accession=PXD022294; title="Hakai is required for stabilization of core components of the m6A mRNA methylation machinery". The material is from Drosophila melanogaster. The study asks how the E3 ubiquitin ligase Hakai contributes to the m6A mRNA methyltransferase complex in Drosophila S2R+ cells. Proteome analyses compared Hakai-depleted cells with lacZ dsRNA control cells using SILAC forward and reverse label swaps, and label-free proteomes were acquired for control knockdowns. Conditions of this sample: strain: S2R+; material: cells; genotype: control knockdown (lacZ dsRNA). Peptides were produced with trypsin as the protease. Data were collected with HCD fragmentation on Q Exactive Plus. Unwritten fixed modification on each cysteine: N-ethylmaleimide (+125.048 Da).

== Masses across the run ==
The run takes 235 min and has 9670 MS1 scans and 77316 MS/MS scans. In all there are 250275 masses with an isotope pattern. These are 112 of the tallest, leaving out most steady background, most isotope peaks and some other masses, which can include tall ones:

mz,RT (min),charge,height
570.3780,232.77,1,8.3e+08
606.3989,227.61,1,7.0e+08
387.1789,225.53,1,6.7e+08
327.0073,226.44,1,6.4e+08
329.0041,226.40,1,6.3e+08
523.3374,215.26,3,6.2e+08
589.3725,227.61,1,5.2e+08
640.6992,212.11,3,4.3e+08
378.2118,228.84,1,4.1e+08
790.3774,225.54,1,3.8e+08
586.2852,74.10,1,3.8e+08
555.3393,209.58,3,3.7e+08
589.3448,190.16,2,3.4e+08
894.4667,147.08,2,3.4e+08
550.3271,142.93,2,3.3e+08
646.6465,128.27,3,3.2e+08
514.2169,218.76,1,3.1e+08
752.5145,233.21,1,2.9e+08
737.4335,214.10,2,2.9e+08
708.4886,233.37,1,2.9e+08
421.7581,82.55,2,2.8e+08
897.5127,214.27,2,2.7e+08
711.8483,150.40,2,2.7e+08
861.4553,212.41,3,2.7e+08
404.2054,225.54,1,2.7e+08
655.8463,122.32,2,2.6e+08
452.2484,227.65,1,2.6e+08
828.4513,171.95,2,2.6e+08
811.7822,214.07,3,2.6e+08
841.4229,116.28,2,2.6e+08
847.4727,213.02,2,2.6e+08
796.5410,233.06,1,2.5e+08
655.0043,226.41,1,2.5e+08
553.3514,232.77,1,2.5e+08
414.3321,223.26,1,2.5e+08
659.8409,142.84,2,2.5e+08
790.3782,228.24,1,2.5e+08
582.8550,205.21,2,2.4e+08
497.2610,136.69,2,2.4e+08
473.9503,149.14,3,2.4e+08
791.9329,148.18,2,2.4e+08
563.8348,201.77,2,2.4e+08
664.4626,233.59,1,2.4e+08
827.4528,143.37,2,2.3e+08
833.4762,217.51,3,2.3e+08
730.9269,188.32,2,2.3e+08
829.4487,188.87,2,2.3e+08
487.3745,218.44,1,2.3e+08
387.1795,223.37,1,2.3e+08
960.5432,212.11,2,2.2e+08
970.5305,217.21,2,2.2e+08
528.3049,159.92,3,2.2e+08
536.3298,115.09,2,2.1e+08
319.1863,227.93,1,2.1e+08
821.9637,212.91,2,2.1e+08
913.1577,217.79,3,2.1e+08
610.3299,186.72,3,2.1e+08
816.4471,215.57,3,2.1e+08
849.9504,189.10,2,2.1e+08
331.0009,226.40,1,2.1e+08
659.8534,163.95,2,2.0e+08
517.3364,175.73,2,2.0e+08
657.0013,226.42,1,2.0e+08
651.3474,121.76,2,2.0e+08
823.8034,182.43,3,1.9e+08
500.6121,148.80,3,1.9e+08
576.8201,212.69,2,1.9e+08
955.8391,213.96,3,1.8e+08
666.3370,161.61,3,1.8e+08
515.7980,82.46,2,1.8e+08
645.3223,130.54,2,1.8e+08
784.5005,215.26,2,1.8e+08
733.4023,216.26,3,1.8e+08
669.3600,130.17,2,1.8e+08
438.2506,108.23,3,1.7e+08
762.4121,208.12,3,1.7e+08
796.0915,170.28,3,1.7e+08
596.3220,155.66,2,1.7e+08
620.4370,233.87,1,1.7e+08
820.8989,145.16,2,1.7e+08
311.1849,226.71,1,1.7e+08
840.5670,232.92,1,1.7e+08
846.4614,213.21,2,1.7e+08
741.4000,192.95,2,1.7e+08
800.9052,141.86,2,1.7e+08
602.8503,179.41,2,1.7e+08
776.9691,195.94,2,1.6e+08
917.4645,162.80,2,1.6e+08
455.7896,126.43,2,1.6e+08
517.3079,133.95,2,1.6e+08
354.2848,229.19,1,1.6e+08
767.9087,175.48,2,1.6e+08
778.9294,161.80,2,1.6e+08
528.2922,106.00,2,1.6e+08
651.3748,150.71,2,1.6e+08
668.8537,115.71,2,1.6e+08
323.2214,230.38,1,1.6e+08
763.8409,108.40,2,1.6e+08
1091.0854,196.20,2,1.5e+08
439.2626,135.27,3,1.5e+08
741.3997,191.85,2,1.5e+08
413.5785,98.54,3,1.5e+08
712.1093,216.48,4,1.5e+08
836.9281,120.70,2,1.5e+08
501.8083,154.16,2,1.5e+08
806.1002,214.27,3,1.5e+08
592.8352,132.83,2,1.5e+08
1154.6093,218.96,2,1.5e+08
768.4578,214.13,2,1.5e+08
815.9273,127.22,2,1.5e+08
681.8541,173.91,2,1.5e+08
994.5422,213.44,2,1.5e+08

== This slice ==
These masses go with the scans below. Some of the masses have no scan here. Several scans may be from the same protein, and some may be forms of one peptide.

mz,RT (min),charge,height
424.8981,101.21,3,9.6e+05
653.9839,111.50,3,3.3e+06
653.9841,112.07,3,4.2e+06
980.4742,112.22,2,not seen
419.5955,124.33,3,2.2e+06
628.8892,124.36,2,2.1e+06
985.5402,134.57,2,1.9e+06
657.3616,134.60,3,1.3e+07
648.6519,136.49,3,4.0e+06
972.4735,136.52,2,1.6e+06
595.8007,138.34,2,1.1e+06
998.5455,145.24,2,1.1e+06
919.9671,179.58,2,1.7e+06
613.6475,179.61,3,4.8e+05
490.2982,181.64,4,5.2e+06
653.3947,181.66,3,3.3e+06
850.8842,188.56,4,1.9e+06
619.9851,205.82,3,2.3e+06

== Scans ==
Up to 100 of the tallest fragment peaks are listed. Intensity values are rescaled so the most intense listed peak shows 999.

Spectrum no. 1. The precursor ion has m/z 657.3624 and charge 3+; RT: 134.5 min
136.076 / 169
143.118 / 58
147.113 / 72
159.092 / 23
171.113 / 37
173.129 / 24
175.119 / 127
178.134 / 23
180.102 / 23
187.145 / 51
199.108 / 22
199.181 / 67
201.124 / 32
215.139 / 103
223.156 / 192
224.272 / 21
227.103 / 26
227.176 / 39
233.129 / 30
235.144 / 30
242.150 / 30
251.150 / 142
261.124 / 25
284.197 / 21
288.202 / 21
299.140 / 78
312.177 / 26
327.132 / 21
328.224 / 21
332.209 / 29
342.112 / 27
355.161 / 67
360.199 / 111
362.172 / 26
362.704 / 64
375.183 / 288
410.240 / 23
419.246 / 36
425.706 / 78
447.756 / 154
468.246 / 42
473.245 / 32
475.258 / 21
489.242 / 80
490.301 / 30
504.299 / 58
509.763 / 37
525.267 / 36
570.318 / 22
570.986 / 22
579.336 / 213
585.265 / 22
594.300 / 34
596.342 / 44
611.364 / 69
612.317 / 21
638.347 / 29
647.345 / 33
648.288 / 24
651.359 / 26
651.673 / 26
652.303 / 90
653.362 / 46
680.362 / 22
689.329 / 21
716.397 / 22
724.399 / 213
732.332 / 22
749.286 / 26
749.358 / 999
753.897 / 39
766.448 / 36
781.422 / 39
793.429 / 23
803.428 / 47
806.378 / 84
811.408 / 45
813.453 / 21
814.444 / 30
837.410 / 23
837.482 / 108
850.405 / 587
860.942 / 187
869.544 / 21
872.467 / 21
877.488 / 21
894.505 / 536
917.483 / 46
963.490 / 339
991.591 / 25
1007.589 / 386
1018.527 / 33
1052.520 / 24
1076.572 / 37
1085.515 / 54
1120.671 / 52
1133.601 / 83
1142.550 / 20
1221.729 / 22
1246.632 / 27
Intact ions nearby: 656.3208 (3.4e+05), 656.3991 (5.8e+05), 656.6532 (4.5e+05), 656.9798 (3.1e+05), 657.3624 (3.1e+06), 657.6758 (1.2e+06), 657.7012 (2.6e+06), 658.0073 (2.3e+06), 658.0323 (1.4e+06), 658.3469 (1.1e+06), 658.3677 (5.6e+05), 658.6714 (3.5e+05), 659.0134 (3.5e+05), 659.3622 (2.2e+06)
Matched peaks: 175.119: y1 +R, 360.199: y3 +GQ, 489.242: y4 +E, 652.303: y5 +Y, 749.358: y6 +P, 375.183: y6^2, 850.405: y7 +T, 425.706: y7^2, 963.490: y8 +I, 1076.572: y9 +I, 1133.601: y10 +G, 242.150: b3 +AGI, 596.342: b6 +KPE, 724.399: b7 +Q, 362.704: b7^2, 837.482: b8 +I, 419.246: b8^2, 894.505: b9 +G, 447.756: b9^2, 1007.589: b10 +I, 504.299: b10^2, 1120.671: b11 +I, 1221.729: b12 +T, 611.364: b12^2, 732.332: y6-17, 473.245: y8-18^2, 410.240: b8-18^2, 651.359: p-18^3, 143.118: GI-28 internal, 171.113: GI internal, 187.145: IT-28 internal, 199.108: TP internal, 199.181: II-28 internal, 215.139: IT internal, 227.103: PE internal, 227.176: II internal, 233.129: PY-28 internal, 261.124: PY internal, 284.197: IGI internal, 328.224: IIT internal, 355.161: PEQ internal, 362.172: TPY internal, 468.246: PEQI internal, 475.258: ITPY internal, 525.267: PEQIG internal, 638.347: PEQIGI internal, 136.076: imm. Y
Plausible peptides:
- AGIKPEQIGIITPYEGQR | 99%
From: Regulator of nonsense transcripts 1 homolog (Upf1, Q9VYS3)

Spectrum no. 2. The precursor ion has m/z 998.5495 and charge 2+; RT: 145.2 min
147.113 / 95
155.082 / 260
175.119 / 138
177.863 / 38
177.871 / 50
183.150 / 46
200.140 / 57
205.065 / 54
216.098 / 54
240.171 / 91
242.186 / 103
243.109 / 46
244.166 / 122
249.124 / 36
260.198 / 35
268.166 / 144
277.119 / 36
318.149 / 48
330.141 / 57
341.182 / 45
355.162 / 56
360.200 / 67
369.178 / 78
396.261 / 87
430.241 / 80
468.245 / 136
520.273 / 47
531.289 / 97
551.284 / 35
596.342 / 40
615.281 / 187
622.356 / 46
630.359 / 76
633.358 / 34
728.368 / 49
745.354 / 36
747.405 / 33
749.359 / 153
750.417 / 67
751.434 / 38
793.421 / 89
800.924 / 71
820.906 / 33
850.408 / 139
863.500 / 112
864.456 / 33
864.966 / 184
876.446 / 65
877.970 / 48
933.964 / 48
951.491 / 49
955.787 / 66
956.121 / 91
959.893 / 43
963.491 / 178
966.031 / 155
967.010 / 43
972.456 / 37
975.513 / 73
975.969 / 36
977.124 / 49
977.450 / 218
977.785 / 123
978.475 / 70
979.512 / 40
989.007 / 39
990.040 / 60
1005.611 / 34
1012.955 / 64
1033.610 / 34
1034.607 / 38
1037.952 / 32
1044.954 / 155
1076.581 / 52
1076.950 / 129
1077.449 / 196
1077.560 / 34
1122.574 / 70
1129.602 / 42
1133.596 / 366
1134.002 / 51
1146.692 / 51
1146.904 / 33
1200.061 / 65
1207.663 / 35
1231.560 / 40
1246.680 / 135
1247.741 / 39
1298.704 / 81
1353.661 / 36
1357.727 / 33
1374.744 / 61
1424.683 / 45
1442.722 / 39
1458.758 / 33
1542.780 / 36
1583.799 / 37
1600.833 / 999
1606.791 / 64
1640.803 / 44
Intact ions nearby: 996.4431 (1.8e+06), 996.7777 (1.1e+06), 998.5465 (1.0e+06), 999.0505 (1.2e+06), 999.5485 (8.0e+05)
Relative to scan 1, this peptide measures about 26.02 Da heavier. The peaks in common include scan 1's y1, y3, y6, y7, y8, y9 and y10. Moved by the same mass: that scan's b3 to 268.166, b6 to 622.356, b7 to 750.417, b8 to 863.500, b10 to 1033.610.
Matched peaks: 175.119: y1 +R, 360.200: y3 +GQ, 749.359: y6 +PYE, 850.408: y7 +T, 963.491: y8 +I, 1076.581: y9 +I, 1133.596: y10 +G, 1246.680: y11 +I, 1374.744: y12 +Q, 1600.833: y14 +PE, 800.924: y14^2, 864.966: y15^2 +K, 155.082: b2 +[Delta:H(2)C(2)]-AG, 268.166: b3 +I, 396.261: b4 +K, 622.356: b6 +PE, 750.417: b7 +Q, 863.500: b8 +I, 1033.610: b10 +GI, 1146.692: b11 +I, 1247.741: b12 +T, 1583.799: y14-17, 240.171: a3, 1005.611: a10, 990.040: p-17^2, 242.186: IK internal, 355.162: PEQ internal, 468.245: PEQI internal, 1034.607: b10+i
Plausible peptides:
- [Delta:H(2)C(2)]-AGIKPEQIGIITPYEGQR | 80%
From: Regulator of nonsense transcripts 1 homolog (Upf1, Q9VYS3), if the peptide is right

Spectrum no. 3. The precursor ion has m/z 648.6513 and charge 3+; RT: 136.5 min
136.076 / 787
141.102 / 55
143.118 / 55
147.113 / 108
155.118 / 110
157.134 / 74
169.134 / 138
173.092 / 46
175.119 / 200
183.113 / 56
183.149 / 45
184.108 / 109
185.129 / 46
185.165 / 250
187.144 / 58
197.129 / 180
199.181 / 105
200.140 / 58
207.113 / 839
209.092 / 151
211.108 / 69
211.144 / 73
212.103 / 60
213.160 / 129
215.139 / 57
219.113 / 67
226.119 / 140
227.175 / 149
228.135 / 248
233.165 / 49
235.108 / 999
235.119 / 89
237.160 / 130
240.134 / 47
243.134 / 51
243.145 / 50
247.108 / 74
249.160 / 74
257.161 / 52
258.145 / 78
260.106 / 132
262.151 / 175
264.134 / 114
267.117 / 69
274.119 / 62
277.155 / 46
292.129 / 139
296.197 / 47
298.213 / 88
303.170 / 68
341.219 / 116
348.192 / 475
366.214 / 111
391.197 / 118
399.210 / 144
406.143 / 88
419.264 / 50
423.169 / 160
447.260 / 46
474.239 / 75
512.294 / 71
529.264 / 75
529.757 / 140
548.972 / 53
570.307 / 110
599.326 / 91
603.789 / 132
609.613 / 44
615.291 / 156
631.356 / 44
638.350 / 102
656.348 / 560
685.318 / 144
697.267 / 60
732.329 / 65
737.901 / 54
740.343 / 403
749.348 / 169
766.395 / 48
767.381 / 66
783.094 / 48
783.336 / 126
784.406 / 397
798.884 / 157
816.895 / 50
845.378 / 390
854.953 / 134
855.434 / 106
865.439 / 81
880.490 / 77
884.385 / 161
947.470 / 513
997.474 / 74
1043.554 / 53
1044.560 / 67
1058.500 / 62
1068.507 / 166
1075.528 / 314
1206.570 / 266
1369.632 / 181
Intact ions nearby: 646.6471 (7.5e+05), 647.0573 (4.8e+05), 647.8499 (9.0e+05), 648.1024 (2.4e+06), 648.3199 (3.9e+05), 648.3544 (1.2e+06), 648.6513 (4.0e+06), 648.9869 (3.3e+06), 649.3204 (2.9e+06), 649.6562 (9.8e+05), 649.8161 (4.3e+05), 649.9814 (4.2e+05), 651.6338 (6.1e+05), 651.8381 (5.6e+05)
Matched peaks: 175.119: y1 +R, 262.151: y2 +S, 399.210: y3 +H, 512.294: y4 +L, 599.326: y5 +S, 656.348: y6 +G, 784.406: y7 +Q, 947.470: y8 +Y, 474.239: y8^2, 1075.528: y9 +Q, 1206.570: y10 +M, 603.789: y10^2, 1369.632: y11 +Y, 685.318: y11^2, 749.348: y12^2 +Q, 798.884: y13^2 +V, 855.434: y14^2 +L, 235.108: b2 +AY, 348.192: b3 +L, 447.260: b4 +V, 997.474: b8, 766.395: y7-18, 767.381: y7-17, 1058.500: y9-17, 529.264: y9-18^2, 529.757: y9-17^2, 740.343: y12-18^2, 207.113: a2, 419.264: a4, 185.165: LV-28 internal, 200.140: VQ-28 internal, 213.160: LV internal, 228.135: VQ internal, 240.134: GSL-18 internal, 249.160: YL-28 internal, 258.145: GSL internal, 260.106: MQ internal, 264.134: QY-28 internal, 277.155: YL internal, 292.129: QY internal, 341.219: LVQ internal, 391.197: VQY internal, 423.169: QYM internal, 136.076: imm. Y
Plausible peptides:
- AYLVQYMQYQGSLHSR | 99%
From: Regulator of nonsense transcripts 1 homolog (Upf1, Q9VYS3)

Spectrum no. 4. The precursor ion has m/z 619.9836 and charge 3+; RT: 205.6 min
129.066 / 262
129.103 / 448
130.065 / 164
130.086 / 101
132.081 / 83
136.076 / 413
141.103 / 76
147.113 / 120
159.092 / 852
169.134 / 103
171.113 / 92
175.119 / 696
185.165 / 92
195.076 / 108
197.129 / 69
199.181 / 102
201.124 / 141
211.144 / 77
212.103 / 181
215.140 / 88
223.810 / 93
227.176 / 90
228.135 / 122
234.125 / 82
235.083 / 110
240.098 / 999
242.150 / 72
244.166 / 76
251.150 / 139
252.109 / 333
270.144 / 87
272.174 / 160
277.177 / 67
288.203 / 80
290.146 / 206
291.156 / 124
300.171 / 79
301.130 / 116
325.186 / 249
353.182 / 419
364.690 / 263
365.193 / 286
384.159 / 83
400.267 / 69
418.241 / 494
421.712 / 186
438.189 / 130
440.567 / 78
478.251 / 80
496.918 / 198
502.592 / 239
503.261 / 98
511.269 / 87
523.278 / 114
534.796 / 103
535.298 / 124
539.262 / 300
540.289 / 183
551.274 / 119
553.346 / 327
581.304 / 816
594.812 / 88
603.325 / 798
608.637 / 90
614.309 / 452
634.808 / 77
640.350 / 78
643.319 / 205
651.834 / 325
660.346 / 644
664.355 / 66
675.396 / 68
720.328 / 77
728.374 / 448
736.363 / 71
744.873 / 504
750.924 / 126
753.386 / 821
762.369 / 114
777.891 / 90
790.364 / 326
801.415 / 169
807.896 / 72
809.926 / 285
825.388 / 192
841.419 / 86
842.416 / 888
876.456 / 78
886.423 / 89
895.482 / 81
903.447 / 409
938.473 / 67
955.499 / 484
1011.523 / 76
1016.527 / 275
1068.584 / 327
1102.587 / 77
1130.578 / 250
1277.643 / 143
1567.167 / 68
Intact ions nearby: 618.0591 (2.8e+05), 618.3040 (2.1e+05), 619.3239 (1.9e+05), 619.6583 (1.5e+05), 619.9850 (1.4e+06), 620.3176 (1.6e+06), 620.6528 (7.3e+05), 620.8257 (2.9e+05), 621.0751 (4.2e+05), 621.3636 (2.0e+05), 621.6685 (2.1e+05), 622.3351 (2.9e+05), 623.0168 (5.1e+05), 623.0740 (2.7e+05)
Matched peaks: 175.119: y1 +R, 290.146: y2 +D, 418.241: y3 +K, 581.304: y4 +Y, 291.156: y4^2, 728.374: y5 +F, 364.690: y5^2, 842.416: y6 +N, 421.712: y6^2, 955.499: y7 +L, 478.251: y7^2, 1068.584: y8 +L, 534.796: y8^2, 603.325: y9^2 +H, 660.346: y10^2 +N, 753.386: y11^2 +W, 502.592: y11^3, 809.926: y12^2 +L, 540.289: y12^3, 240.098: b2 +[Gln->pyro-Glu]-QQ, 353.182: b3 +L, 539.262: b4 +W, 790.364: b6 +NH, 903.447: b7 +L, 1016.527: b8 +L, 1130.578: b9 +N, 1277.643: b10 +F, 825.388: y6-17, 938.473: y7-17, 594.812: y9-17^2, 651.834: y10-17^2, 744.873: y11-17^2, 801.415: y12-17^2, 886.423: b7-17, 212.103: a2, 325.186: a3, 511.269: a4, 762.369: a6, 1102.587: a9, 614.309: p-17^3, 199.181: LL-28 internal, 227.176: LL internal, 228.135: LN internal, 242.150: QL internal, 251.150: HL internal, 252.109: NH internal, 272.174: LW-28 internal, 300.171: LW internal, 301.130: WN internal, 365.193: NHL internal, 438.189: WNH internal, 551.274: LWNH internal, 136.076: imm. Y, 159.092: imm. W, 535.298: y8^2+i
Plausible peptides:
- [Gln->pyro-Glu]-QQLWNHLLNFYKDR | 99%
From: Regulator of nonsense transcripts 1 homolog (Upf1, Q9VYS3)

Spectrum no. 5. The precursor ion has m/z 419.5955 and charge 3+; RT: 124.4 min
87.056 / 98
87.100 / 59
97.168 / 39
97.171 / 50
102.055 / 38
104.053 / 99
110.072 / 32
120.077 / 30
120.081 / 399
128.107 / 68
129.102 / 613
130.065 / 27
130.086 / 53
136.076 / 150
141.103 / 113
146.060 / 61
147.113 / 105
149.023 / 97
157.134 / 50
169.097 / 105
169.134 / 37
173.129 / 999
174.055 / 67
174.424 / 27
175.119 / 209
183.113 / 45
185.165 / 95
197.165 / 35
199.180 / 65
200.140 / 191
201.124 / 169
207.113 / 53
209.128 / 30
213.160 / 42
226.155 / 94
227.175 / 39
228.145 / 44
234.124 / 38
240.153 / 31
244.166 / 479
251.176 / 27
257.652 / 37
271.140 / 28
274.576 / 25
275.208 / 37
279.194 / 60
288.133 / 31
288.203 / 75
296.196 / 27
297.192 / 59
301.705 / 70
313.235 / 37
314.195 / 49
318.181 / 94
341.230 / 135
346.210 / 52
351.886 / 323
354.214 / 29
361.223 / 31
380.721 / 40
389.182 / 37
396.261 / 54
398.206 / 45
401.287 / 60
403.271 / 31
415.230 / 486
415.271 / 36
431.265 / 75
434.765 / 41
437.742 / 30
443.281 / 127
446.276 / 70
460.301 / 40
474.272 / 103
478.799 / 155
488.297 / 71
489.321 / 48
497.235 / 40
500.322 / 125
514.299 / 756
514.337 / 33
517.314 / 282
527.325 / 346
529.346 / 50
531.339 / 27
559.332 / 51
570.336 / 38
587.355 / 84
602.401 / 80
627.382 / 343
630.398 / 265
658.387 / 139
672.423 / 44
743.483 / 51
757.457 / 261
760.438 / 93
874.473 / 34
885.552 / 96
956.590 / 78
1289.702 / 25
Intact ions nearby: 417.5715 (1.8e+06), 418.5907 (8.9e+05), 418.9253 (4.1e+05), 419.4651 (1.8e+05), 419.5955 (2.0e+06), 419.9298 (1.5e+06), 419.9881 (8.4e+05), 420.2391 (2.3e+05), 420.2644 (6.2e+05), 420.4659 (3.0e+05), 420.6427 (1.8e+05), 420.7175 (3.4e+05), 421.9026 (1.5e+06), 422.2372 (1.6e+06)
Matched peaks: 147.113: y1 +K, 244.166: y2 +P, 415.230: y4 +GN, 514.299: y5 +V, 257.652: y5^2, 627.382: y6 +I, 314.195: y6^2, 200.140: b2 +AK, 517.314: b5 +FGI, 630.398: b6 +I, 743.483: b7 +I, 129.102: y1-18, 130.086: y1-17, 226.155: y2-18, 398.206: y4-17, 183.113: b2-17, 489.321: a5, 602.401: a6, 271.140: VGN internal, 318.181: FGI internal, 431.265: FGII internal, 446.276: KFGI internal, 87.056: imm. N, 120.081: imm. F
Plausible peptides:
- AKFGIIIVGNPK | 99%
From: Regulator of nonsense transcripts 1 homolog (Upf1, Q9VYS3)

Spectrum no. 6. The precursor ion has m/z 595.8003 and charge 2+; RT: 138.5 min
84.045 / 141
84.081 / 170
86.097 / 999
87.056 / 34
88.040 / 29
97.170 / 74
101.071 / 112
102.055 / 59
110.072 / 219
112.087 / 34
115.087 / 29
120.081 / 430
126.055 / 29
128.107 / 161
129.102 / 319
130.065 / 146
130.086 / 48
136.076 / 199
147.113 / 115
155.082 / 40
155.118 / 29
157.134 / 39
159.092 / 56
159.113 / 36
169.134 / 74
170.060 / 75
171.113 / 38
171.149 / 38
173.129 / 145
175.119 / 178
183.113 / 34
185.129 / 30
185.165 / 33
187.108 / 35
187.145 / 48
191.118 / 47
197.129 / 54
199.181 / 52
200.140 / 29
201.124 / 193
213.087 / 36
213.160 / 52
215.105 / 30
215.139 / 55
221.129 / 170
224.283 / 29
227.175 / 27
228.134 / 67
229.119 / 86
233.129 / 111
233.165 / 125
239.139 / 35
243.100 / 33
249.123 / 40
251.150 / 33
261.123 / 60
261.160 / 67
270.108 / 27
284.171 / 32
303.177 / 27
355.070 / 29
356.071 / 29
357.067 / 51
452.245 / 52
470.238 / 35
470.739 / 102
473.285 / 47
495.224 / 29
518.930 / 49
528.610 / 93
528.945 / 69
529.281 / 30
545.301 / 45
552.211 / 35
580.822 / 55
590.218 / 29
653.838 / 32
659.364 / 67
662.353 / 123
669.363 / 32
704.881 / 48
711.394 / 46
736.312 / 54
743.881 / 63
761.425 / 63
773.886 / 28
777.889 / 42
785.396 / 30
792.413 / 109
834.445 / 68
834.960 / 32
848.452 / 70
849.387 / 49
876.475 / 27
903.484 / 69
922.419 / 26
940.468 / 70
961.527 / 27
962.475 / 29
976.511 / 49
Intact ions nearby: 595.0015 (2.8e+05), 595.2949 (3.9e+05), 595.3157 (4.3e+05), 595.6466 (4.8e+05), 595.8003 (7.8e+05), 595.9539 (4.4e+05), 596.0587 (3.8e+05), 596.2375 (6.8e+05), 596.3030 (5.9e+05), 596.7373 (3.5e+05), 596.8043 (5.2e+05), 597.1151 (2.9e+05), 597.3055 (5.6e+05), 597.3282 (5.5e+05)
Matched peaks: 175.119: y1 +R, 736.312: y5, 962.475: y7 +II, 229.119: b2 +DI, 785.396: y6-64, 529.281: y8-18^2, 88.040: a1, 201.124: a2, 86.097: imm. L/I, 112.087: imm. R-17
Plausible peptides:
- DIIIM[Oxidation]SCVR | 25%
- ATDPFWGLQR | 25%
The evidence is split between these peptides.
From: Regulator of nonsense transcripts 1 homolog (Upf1, Q9VYS3), if the peptide is right

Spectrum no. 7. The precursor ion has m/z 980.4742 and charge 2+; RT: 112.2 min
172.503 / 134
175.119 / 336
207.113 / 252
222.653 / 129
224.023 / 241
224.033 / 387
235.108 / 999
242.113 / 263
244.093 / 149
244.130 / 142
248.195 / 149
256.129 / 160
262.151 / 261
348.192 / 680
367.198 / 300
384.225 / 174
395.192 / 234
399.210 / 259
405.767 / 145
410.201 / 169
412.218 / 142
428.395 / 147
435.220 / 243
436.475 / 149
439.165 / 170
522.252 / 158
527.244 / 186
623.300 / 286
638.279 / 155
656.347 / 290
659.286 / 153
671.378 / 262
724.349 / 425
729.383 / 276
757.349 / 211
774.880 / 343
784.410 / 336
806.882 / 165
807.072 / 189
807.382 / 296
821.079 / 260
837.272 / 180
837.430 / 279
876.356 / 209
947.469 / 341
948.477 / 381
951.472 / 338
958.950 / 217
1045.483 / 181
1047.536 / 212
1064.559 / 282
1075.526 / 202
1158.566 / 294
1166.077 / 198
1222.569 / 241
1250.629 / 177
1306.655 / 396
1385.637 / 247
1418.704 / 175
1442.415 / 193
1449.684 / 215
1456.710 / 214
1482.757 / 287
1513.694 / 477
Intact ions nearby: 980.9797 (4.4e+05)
Against scan 3, the neutral mass is about 16.00 Da heavier. The peaks in common include scan 3's b3, y1, y2, y3, y6, y7, y8 and y9. Shifted by that mass, divided by the ion's charge: scan 3's y10 to 1222.569, y11 to 1385.637, y12^2 to 757.349, y13^2 to 806.882.
Matched peaks: 175.119: y1 +R, 262.151: y2 +S, 399.210: y3 +H, 656.347: y6 +GSL, 784.410: y7 +Q, 947.469: y8 +Y, 1075.526: y9 +Q, 1222.569: y10 +M[Oxidation], 1385.637: y11 +Y, 1513.694: y12 +Q, 757.349: y12^2, 806.882: y13^2 +V, 235.108: b2 +AY, 348.192: b3 +L, 1158.566: y10-64, 1449.684: y12-64, 774.880: y13-64^2, 207.113: a2, 948.477: p-64^2, 439.165: QYM[Oxidation] internal, 807.382: y13^2+i
Plausible peptides:
- AYLVQYM[Oxidation]QYQGSLHSR | 99%
From: Regulator of nonsense transcripts 1 homolog (Upf1, Q9VYS3)

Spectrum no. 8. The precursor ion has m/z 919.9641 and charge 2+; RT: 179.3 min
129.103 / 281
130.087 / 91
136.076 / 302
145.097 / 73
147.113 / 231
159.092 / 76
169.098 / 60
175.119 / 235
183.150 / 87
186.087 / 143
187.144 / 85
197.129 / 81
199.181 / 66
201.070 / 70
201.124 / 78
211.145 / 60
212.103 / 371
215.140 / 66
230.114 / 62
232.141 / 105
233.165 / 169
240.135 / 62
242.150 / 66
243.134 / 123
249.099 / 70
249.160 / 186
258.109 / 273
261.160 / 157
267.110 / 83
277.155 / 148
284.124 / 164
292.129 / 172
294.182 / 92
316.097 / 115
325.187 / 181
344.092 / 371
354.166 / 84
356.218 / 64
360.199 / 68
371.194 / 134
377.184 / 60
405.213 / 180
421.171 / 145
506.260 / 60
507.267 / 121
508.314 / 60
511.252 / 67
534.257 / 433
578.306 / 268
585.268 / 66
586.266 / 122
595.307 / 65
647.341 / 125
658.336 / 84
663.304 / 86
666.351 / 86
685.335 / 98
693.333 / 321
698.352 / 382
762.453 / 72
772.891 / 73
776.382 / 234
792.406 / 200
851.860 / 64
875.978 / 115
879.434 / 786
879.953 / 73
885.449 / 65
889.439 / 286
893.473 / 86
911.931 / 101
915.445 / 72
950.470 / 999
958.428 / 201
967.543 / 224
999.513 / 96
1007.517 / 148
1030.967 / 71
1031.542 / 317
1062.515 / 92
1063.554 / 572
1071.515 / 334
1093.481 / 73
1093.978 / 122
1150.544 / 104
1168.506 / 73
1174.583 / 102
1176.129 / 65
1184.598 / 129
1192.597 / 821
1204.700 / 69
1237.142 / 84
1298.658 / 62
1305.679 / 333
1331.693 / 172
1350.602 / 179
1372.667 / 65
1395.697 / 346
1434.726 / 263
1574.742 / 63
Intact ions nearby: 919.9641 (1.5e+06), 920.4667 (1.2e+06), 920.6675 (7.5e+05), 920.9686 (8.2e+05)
Matched peaks: 175.119: y1 +R, 232.141: y2 +G, 360.199: y3 +Q, 507.267: y4 +F, 578.306: y5 +A, 693.333: y6 +D, 792.406: y7 +V, 879.434: y8 +S, 950.470: y9 +A, 1063.554: y10 +I, 1192.597: y11 +E, 1305.679: y12 +I, 1434.726: y13 +E, 277.155: b2 +LY, 405.213: b3 +Q, 534.257: b4 +E, 647.341: b5 +I, 776.382: b6 +E, 1174.583: y11-18, 772.891: y14-18^2, 249.160: a2, 506.260: a4, 186.087: QG internal, 215.140: EI-28 internal, 230.114: QE-28 internal, 243.134: EI internal, 258.109: QE internal, 292.129: YQ internal, 356.218: IEI internal, 371.194: QEI internal, 421.171: YQE internal, 136.076: imm. Y
Plausible peptides:
- LYQEIEIASVDAFQGR | 99%
From: Regulator of nonsense transcripts 1 homolog (Upf1, Q9VYS3)

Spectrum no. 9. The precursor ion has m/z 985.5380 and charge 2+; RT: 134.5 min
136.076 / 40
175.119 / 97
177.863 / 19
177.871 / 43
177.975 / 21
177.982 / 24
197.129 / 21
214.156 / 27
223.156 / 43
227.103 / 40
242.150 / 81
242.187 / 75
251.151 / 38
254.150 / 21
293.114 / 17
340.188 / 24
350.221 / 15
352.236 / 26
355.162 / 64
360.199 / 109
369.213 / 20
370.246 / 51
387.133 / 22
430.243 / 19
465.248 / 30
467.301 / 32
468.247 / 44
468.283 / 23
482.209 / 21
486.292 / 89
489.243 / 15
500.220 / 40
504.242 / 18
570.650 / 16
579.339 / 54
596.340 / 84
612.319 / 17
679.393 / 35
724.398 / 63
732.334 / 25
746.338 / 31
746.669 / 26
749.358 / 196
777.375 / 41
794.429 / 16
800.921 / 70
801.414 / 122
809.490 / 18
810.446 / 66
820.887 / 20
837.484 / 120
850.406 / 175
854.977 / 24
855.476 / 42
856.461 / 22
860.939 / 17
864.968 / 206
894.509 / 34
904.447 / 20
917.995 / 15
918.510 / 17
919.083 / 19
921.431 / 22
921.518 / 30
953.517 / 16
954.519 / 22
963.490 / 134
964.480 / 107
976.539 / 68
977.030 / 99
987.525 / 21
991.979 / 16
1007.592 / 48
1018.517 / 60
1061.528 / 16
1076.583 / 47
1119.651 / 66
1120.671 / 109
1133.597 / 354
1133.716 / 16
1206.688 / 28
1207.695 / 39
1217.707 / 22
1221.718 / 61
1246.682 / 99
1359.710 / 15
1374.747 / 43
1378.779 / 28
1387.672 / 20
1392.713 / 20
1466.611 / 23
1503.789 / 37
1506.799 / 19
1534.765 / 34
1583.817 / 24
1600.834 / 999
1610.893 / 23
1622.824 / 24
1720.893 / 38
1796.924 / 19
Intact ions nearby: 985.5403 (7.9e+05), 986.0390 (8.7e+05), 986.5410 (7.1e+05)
The same neutral mass as scan 1, in a different charge state and at about the same time. Recurring here: scan 1's y1, y3, y4, y6, y7, y8, y9 and y10.
Matched peaks: 175.119: y1 +R, 360.199: y3 +GQ, 489.243: y4 +E, 749.358: y6 +PY, 850.406: y7 +T, 963.490: y8 +I, 1076.583: y9 +I, 1133.597: y10 +G, 1246.682: y11 +I, 1374.747: y12 +Q, 1503.789: y13 +E, 1600.834: y14 +P, 800.921: y14^2, 864.968: y15^2 +K, 921.518: y16^2 +I, 242.150: b3 +AGI, 370.246: b4 +K, 467.301: b5 +P, 596.340: b6 +E, 724.398: b7 +Q, 837.484: b8 +I, 894.509: b9 +G, 1007.592: b10 +I, 1120.671: b11 +I, 1221.718: b12 +T, 1610.893: b15 +PYE, 732.334: y6-17, 1583.817: y14-17, 856.461: y15-17^2, 352.236: b4-18, 214.156: a3, 809.490: a8, 976.539: p-18^2, 977.030: p-17^2, 227.103: PE internal, 242.187: IK internal, 293.114: YE internal, 355.162: PEQ internal, 468.247: PEQI internal, 468.283: IKPE internal, 136.076: imm. Y
Plausible peptides:
- AGIKPEQIGIITPYEGQR | 99%
From: Regulator of nonsense transcripts 1 homolog (Upf1, Q9VYS3)

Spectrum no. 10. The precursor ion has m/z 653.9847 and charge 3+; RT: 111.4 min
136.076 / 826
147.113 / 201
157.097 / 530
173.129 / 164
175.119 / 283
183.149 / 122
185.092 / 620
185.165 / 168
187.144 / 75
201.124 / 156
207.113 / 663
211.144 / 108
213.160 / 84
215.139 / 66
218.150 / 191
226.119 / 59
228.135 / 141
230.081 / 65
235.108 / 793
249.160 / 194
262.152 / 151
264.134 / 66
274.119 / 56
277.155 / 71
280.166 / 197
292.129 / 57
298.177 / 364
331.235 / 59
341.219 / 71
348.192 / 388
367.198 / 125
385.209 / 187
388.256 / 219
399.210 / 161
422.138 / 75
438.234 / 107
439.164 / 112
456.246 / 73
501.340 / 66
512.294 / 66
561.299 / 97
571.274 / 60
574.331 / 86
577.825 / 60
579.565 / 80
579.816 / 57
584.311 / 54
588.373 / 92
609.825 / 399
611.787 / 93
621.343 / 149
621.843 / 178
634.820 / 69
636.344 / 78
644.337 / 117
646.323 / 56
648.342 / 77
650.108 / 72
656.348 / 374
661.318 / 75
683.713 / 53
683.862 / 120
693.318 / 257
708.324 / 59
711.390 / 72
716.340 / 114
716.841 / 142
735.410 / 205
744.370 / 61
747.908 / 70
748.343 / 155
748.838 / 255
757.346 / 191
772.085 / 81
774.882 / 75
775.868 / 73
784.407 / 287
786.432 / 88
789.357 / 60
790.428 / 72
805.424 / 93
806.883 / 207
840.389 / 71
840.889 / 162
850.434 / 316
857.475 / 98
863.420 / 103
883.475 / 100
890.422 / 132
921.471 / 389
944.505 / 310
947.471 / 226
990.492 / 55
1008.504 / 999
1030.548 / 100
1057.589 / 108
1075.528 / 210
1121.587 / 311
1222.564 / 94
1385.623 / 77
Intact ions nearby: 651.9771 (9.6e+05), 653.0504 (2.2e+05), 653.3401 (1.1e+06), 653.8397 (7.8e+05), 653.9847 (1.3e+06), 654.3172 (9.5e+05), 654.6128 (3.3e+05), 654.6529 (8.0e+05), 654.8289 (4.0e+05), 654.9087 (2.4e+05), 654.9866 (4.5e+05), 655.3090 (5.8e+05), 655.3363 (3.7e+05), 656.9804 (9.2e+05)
The same neutral mass as scan 7, in a different charge state. Shared peaks include scan 7's y6, y7, y8, y9, y10, y11, y12^2 and y13^2.
Matched peaks: 175.119: y1 +R, 262.152: y2 +S, 399.210: y3 +H, 512.294: y4 +L, 656.348: y6 +GS, 784.407: y7 +Q, 947.471: y8 +Y, 1075.528: y9 +Q, 1222.564: y10 +M[Oxidation], 611.787: y10^2, 1385.623: y11 +Y, 693.318: y11^2, 757.346: y12^2 +Q, 806.883: y13^2 +V, 863.420: y14^2 +L, 235.108: b2 +AY, 348.192: b3 +L, 661.318: y11-64^2, 748.343: y12-18^2, 748.838: y12-17^2, 774.882: y13-64^2, 840.889: b14-18^2, 207.113: a2, 341.219: LVQ internal, 439.164: QYM[Oxidation] internal, 136.076: imm. Y
Plausible peptides:
- AYLVQYM[Oxidation]QYQGSLHSR | 99%
From: Regulator of nonsense transcripts 1 homolog (Upf1, Q9VYS3)
Likely interfering peptide: SPLSADM[Oxidation]SLGLAK [z=2] - 147.113: y1, 185.092: b2, 218.150: y2, 298.177: b3, 331.235: y3, 385.209: b4, 388.256: y4, 456.246: b5, 501.340: y5, 571.274: b6, 588.373: y6, 735.410: y7, 850.434: y8, 921.471: y9, 1008.504: y10, 1121.587: y11

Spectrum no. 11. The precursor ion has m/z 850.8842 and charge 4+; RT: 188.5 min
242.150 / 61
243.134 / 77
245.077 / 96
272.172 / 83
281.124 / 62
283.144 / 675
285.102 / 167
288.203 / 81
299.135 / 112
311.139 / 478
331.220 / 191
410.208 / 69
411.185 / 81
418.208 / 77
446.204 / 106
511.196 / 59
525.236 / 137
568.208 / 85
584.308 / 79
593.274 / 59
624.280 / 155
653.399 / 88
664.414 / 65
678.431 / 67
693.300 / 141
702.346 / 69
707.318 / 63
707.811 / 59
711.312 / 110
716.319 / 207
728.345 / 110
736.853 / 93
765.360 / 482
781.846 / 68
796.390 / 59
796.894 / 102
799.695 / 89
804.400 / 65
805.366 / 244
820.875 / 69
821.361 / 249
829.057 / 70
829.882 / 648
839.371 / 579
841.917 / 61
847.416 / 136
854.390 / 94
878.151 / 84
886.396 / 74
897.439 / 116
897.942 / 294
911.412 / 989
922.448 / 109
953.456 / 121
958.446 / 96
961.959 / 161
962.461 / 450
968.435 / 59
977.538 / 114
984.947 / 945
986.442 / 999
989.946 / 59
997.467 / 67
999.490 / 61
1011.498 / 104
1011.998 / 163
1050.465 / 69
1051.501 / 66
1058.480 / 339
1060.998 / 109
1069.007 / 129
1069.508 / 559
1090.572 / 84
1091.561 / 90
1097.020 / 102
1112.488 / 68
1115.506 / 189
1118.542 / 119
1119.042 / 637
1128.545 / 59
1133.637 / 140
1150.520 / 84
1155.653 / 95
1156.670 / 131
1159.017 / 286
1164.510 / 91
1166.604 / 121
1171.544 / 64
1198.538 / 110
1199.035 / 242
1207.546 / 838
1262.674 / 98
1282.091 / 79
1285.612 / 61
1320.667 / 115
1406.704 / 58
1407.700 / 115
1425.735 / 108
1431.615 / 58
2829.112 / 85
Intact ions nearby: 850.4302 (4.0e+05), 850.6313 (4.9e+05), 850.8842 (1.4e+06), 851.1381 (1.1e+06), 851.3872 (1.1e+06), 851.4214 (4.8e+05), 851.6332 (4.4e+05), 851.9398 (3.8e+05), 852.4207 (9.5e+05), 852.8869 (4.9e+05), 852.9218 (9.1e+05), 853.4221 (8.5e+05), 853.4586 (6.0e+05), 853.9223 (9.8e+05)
Matched peaks: 331.220: y2 +RR, 736.853: y12^2, 765.360: y13^2 +G, 829.882: y14^2 +E, 911.412: y15^2 +Y, 984.947: y16^2 +F, 1058.480: y17^2 +F, 1115.506: y18^2 +N, 1159.017: y19^2 +S, 1207.546: y20^2 +P, 805.366: y20^3, 854.390: y21^3 +F, 285.102: b2 +M[Oxidation]H, 511.196: b4 +PE, 624.280: b5 +L, 711.312: b6 +S, 839.371: b7 +Q, 986.442: b8 +F, 716.319: b12^2, 820.875: y14-18^2, 1198.538: y20-18^2, 1199.035: y20-17^2, 693.300: b6-18, 821.361: b7-18, 411.185: b7-18^2, 922.448: b8-64, 968.435: b8-18, 707.318: b12-18^2, 707.811: b12-17^2, 958.446: a8, 242.150: LQ internal, 243.134: EL internal, 245.077: ED internal, 281.124: PSN-18 internal, 283.144: FY-28 internal, 299.135: PSN internal, 311.139: FY internal, 446.204: FPSN internal, 593.274: PSNFF internal, 702.346: PELSQF internal
Plausible peptides:
- M[Oxidation]HPELSQFPSNFFYEGSLQNGVCAEDRR via the M+1 peak | 95%
From: Regulator of nonsense transcripts 1 homolog (Upf1, Q9VYS3)

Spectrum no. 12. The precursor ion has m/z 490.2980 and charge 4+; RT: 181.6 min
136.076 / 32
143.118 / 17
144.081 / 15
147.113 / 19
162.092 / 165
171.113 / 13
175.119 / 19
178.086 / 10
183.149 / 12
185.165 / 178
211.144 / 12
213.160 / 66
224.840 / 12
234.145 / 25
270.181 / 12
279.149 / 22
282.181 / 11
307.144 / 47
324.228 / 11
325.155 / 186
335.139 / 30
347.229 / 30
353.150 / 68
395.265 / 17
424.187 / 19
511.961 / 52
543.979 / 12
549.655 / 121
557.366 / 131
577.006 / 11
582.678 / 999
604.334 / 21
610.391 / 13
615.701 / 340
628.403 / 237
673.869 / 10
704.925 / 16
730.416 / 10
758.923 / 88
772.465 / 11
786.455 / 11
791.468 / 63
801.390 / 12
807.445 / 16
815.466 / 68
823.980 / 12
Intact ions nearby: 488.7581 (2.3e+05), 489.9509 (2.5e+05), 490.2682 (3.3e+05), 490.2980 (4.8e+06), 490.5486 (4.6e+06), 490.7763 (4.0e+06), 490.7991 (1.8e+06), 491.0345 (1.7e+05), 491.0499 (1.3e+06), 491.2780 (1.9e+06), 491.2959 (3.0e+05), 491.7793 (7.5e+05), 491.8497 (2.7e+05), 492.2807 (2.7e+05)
Matched peaks: 175.119: y1 +R, 604.334: y9^2, 511.961: y12^3 +GIR, 823.980: y13^2 +L, 549.655: y13^3, 582.678: y14^3 +V, 615.701: y15^3 +V, 213.160: b2 +LV, 673.869: y10-17^2, 730.416: y11-17^2, 758.923: y12-17^2, 815.466: y13-17^2, 185.165: a2, 143.118: LG-28 internal, 171.113: LG internal, 270.181: VLG internal, 136.076: imm. Y
Plausible peptides:
- LVVLGIRPFRLEVQYR | 90%
From: Regulator of nonsense transcripts 1 homolog (Upf1, Q9VYS3)

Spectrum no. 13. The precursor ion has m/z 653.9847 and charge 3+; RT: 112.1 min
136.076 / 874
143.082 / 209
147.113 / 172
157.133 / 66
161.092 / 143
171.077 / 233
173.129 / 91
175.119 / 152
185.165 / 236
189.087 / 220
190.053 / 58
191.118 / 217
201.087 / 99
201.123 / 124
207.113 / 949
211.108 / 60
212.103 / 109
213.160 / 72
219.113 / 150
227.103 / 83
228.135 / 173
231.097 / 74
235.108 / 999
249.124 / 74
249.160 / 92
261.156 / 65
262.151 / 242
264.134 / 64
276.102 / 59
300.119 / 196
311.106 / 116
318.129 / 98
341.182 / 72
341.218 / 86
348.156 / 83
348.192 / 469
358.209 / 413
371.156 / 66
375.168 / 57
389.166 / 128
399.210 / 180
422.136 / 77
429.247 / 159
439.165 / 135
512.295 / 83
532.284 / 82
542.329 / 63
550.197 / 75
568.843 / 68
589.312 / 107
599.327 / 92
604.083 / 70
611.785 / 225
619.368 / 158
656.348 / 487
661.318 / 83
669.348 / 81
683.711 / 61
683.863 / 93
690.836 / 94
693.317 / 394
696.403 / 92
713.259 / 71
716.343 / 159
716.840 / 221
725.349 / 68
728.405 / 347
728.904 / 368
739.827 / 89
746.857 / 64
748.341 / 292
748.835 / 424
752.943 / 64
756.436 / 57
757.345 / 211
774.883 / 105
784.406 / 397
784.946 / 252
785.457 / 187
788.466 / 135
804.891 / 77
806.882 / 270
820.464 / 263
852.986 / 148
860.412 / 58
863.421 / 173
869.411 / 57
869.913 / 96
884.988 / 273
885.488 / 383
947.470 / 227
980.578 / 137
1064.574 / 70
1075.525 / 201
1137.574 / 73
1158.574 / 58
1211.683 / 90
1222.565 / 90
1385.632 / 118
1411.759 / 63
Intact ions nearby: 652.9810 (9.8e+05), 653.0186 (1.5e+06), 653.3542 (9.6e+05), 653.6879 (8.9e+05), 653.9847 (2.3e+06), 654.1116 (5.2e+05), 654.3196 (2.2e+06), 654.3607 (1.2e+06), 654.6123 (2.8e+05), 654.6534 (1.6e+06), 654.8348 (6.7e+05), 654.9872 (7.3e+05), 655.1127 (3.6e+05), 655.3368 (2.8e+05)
Same precursor as scan 10. Recurring here: that scan's y9, y10, y10^2, y11, y11^2, y12^2, y13^2 and y14^2.
Matched peaks: 175.119: y1 +R, 262.151: y2 +S, 399.210: y3 +H, 512.295: y4 +L, 599.327: y5 +S, 656.348: y6 +G, 784.406: y7 +Q, 947.470: y8 +Y, 1075.525: y9 +Q, 1222.565: y10 +M[Oxidation], 611.785: y10^2, 1385.632: y11 +Y, 693.317: y11^2, 757.345: y12^2 +Q, 806.882: y13^2 +V, 863.421: y14^2 +L, 235.108: b2 +AY, 348.192: b3 +L, 661.318: y11-64^2, 725.349: y12-64^2, 748.341: y12-18^2, 748.835: y12-17^2, 774.883: y13-64^2, 429.247: b4-18, 207.113: a2, 173.129: SL-28 internal, 185.165: LV-28 internal, 201.123: SL internal, 213.160: LV internal, 228.135: VQ internal, 276.102: M[Oxidation]Q internal, 311.106: YM[Oxidation] internal, 341.218: LVQ internal, 439.165: QYM[Oxidation] internal, 136.076: imm. Y
Plausible peptides:
- AYLVQYM[Oxidation]QYQGSLHSR | 99%
From: Regulator of nonsense transcripts 1 homolog (Upf1, Q9VYS3)

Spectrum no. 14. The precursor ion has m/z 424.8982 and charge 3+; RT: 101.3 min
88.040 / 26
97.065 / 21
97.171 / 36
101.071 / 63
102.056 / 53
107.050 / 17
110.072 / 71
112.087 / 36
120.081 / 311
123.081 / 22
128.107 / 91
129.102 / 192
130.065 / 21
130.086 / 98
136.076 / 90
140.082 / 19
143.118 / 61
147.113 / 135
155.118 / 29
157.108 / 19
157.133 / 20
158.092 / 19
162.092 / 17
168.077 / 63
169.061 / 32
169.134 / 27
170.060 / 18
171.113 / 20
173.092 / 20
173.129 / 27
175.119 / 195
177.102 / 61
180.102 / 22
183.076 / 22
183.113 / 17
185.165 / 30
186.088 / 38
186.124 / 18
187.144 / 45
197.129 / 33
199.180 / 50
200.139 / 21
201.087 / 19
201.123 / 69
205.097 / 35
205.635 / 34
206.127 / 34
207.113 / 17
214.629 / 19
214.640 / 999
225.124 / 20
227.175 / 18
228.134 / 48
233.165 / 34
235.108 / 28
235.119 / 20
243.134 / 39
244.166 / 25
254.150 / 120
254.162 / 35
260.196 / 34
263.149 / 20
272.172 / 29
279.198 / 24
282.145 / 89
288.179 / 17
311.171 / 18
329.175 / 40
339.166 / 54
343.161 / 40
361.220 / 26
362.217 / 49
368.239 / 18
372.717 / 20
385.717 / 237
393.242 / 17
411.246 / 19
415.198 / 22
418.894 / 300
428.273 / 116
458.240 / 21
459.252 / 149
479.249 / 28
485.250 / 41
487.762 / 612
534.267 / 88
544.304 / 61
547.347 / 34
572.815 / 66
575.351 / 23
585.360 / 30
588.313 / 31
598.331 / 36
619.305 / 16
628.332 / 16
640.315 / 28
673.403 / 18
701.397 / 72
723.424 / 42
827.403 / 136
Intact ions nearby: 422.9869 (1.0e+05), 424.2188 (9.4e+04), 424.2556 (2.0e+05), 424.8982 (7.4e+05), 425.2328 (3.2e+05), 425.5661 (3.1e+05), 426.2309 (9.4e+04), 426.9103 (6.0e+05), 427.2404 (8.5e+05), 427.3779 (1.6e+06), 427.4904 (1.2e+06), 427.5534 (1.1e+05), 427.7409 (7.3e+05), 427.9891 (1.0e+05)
Matched peaks: 175.119: y1 +R, 428.273: y3 +PR, 214.640: y3^2, 329.175: y5^2 +ND, 385.717: y6^2 +L, 459.252: y7^2 +F, 487.762: y8^2 +G, 544.304: y9^2 +I, 572.815: y10^2 +G, 186.088: b2 +QG, 157.108: y1-18, 411.246: y3-17, 206.127: y3-17^2, 263.149: y4-18^2, 640.315: y5-17, 479.249: y8-17^2, 168.077: b2-18, 169.061: b2-17, 282.145: b3-17, 339.166: b4-17, 485.250: b5-18, 598.331: b6-18, 827.403: b8-18, 101.071: a1, 158.092: a2, 418.894: p-18^3, 143.118: GI-28 internal, 171.113: GI internal, 177.102: GF-28 internal, 200.139: LN-28 internal, 205.097: GF internal, 228.134: LN internal, 254.162: PR internal, 343.161: LND internal, 88.040: imm. D, 112.087: imm. R-17, 120.081: imm. F
Plausible peptides:
- QGIGFLNDPRR | 99%
From: Regulator of nonsense transcripts 1 homolog (Upf1, Q9VYS3)

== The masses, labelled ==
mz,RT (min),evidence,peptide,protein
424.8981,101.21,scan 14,QGIGFLNDPRR,Upf1
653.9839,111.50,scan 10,AYLVQYM[Oxidation]QYQGSLHSR,Upf1
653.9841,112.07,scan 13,AYLVQYM[Oxidation]QYQGSLHSR,Upf1
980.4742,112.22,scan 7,AYLVQYM[Oxidation]QYQGSLHSR,Upf1
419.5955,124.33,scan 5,AKFGIIIVGNPK,Upf1
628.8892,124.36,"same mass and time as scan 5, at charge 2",AKFGIIIVGNPK,Upf1
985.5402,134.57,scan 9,AGIKPEQIGIITPYEGQR,Upf1
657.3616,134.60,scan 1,AGIKPEQIGIITPYEGQR,Upf1
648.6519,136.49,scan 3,AYLVQYMQYQGSLHSR,Upf1
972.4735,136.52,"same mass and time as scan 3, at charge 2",AYLVQYMQYQGSLHSR,Upf1
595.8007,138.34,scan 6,DIIIM[Oxidation]SCVR (only a guess),"Upf1, if the peptide is right"
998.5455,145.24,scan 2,[Delta:H(2)C(2)]-AGIKPEQIGIITPYEGQR (uncertain),"Upf1, if the peptide is right"
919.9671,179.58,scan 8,LYQEIEIASVDAFQGR,Upf1
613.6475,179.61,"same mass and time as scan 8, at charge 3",LYQEIEIASVDAFQGR,Upf1
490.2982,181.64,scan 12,LVVLGIRPFRLEVQYR,Upf1
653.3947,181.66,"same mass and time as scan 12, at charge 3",LVVLGIRPFRLEVQYR,Upf1
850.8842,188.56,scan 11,M[Oxidation]HPELSQFPSNFFYEGSLQNGVCAEDRR via the M+1 peak,Upf1
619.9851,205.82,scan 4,[Gln->pyro-Glu]-QQLWNHLLNFYKDR,Upf1

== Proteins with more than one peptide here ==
- Scans 1, 3, 4, 5, 7, 8, 9, 10, 11, 12, 13 and 14: 8 peptides of Regulator of nonsense transcripts 1 homolog (Upf1, Q9VYS3). These scans cover residues 669-712, 763-812, 828-838, 846-857 and 862-875 of its 1180 residues. Scans 2 and 6 may belong here too.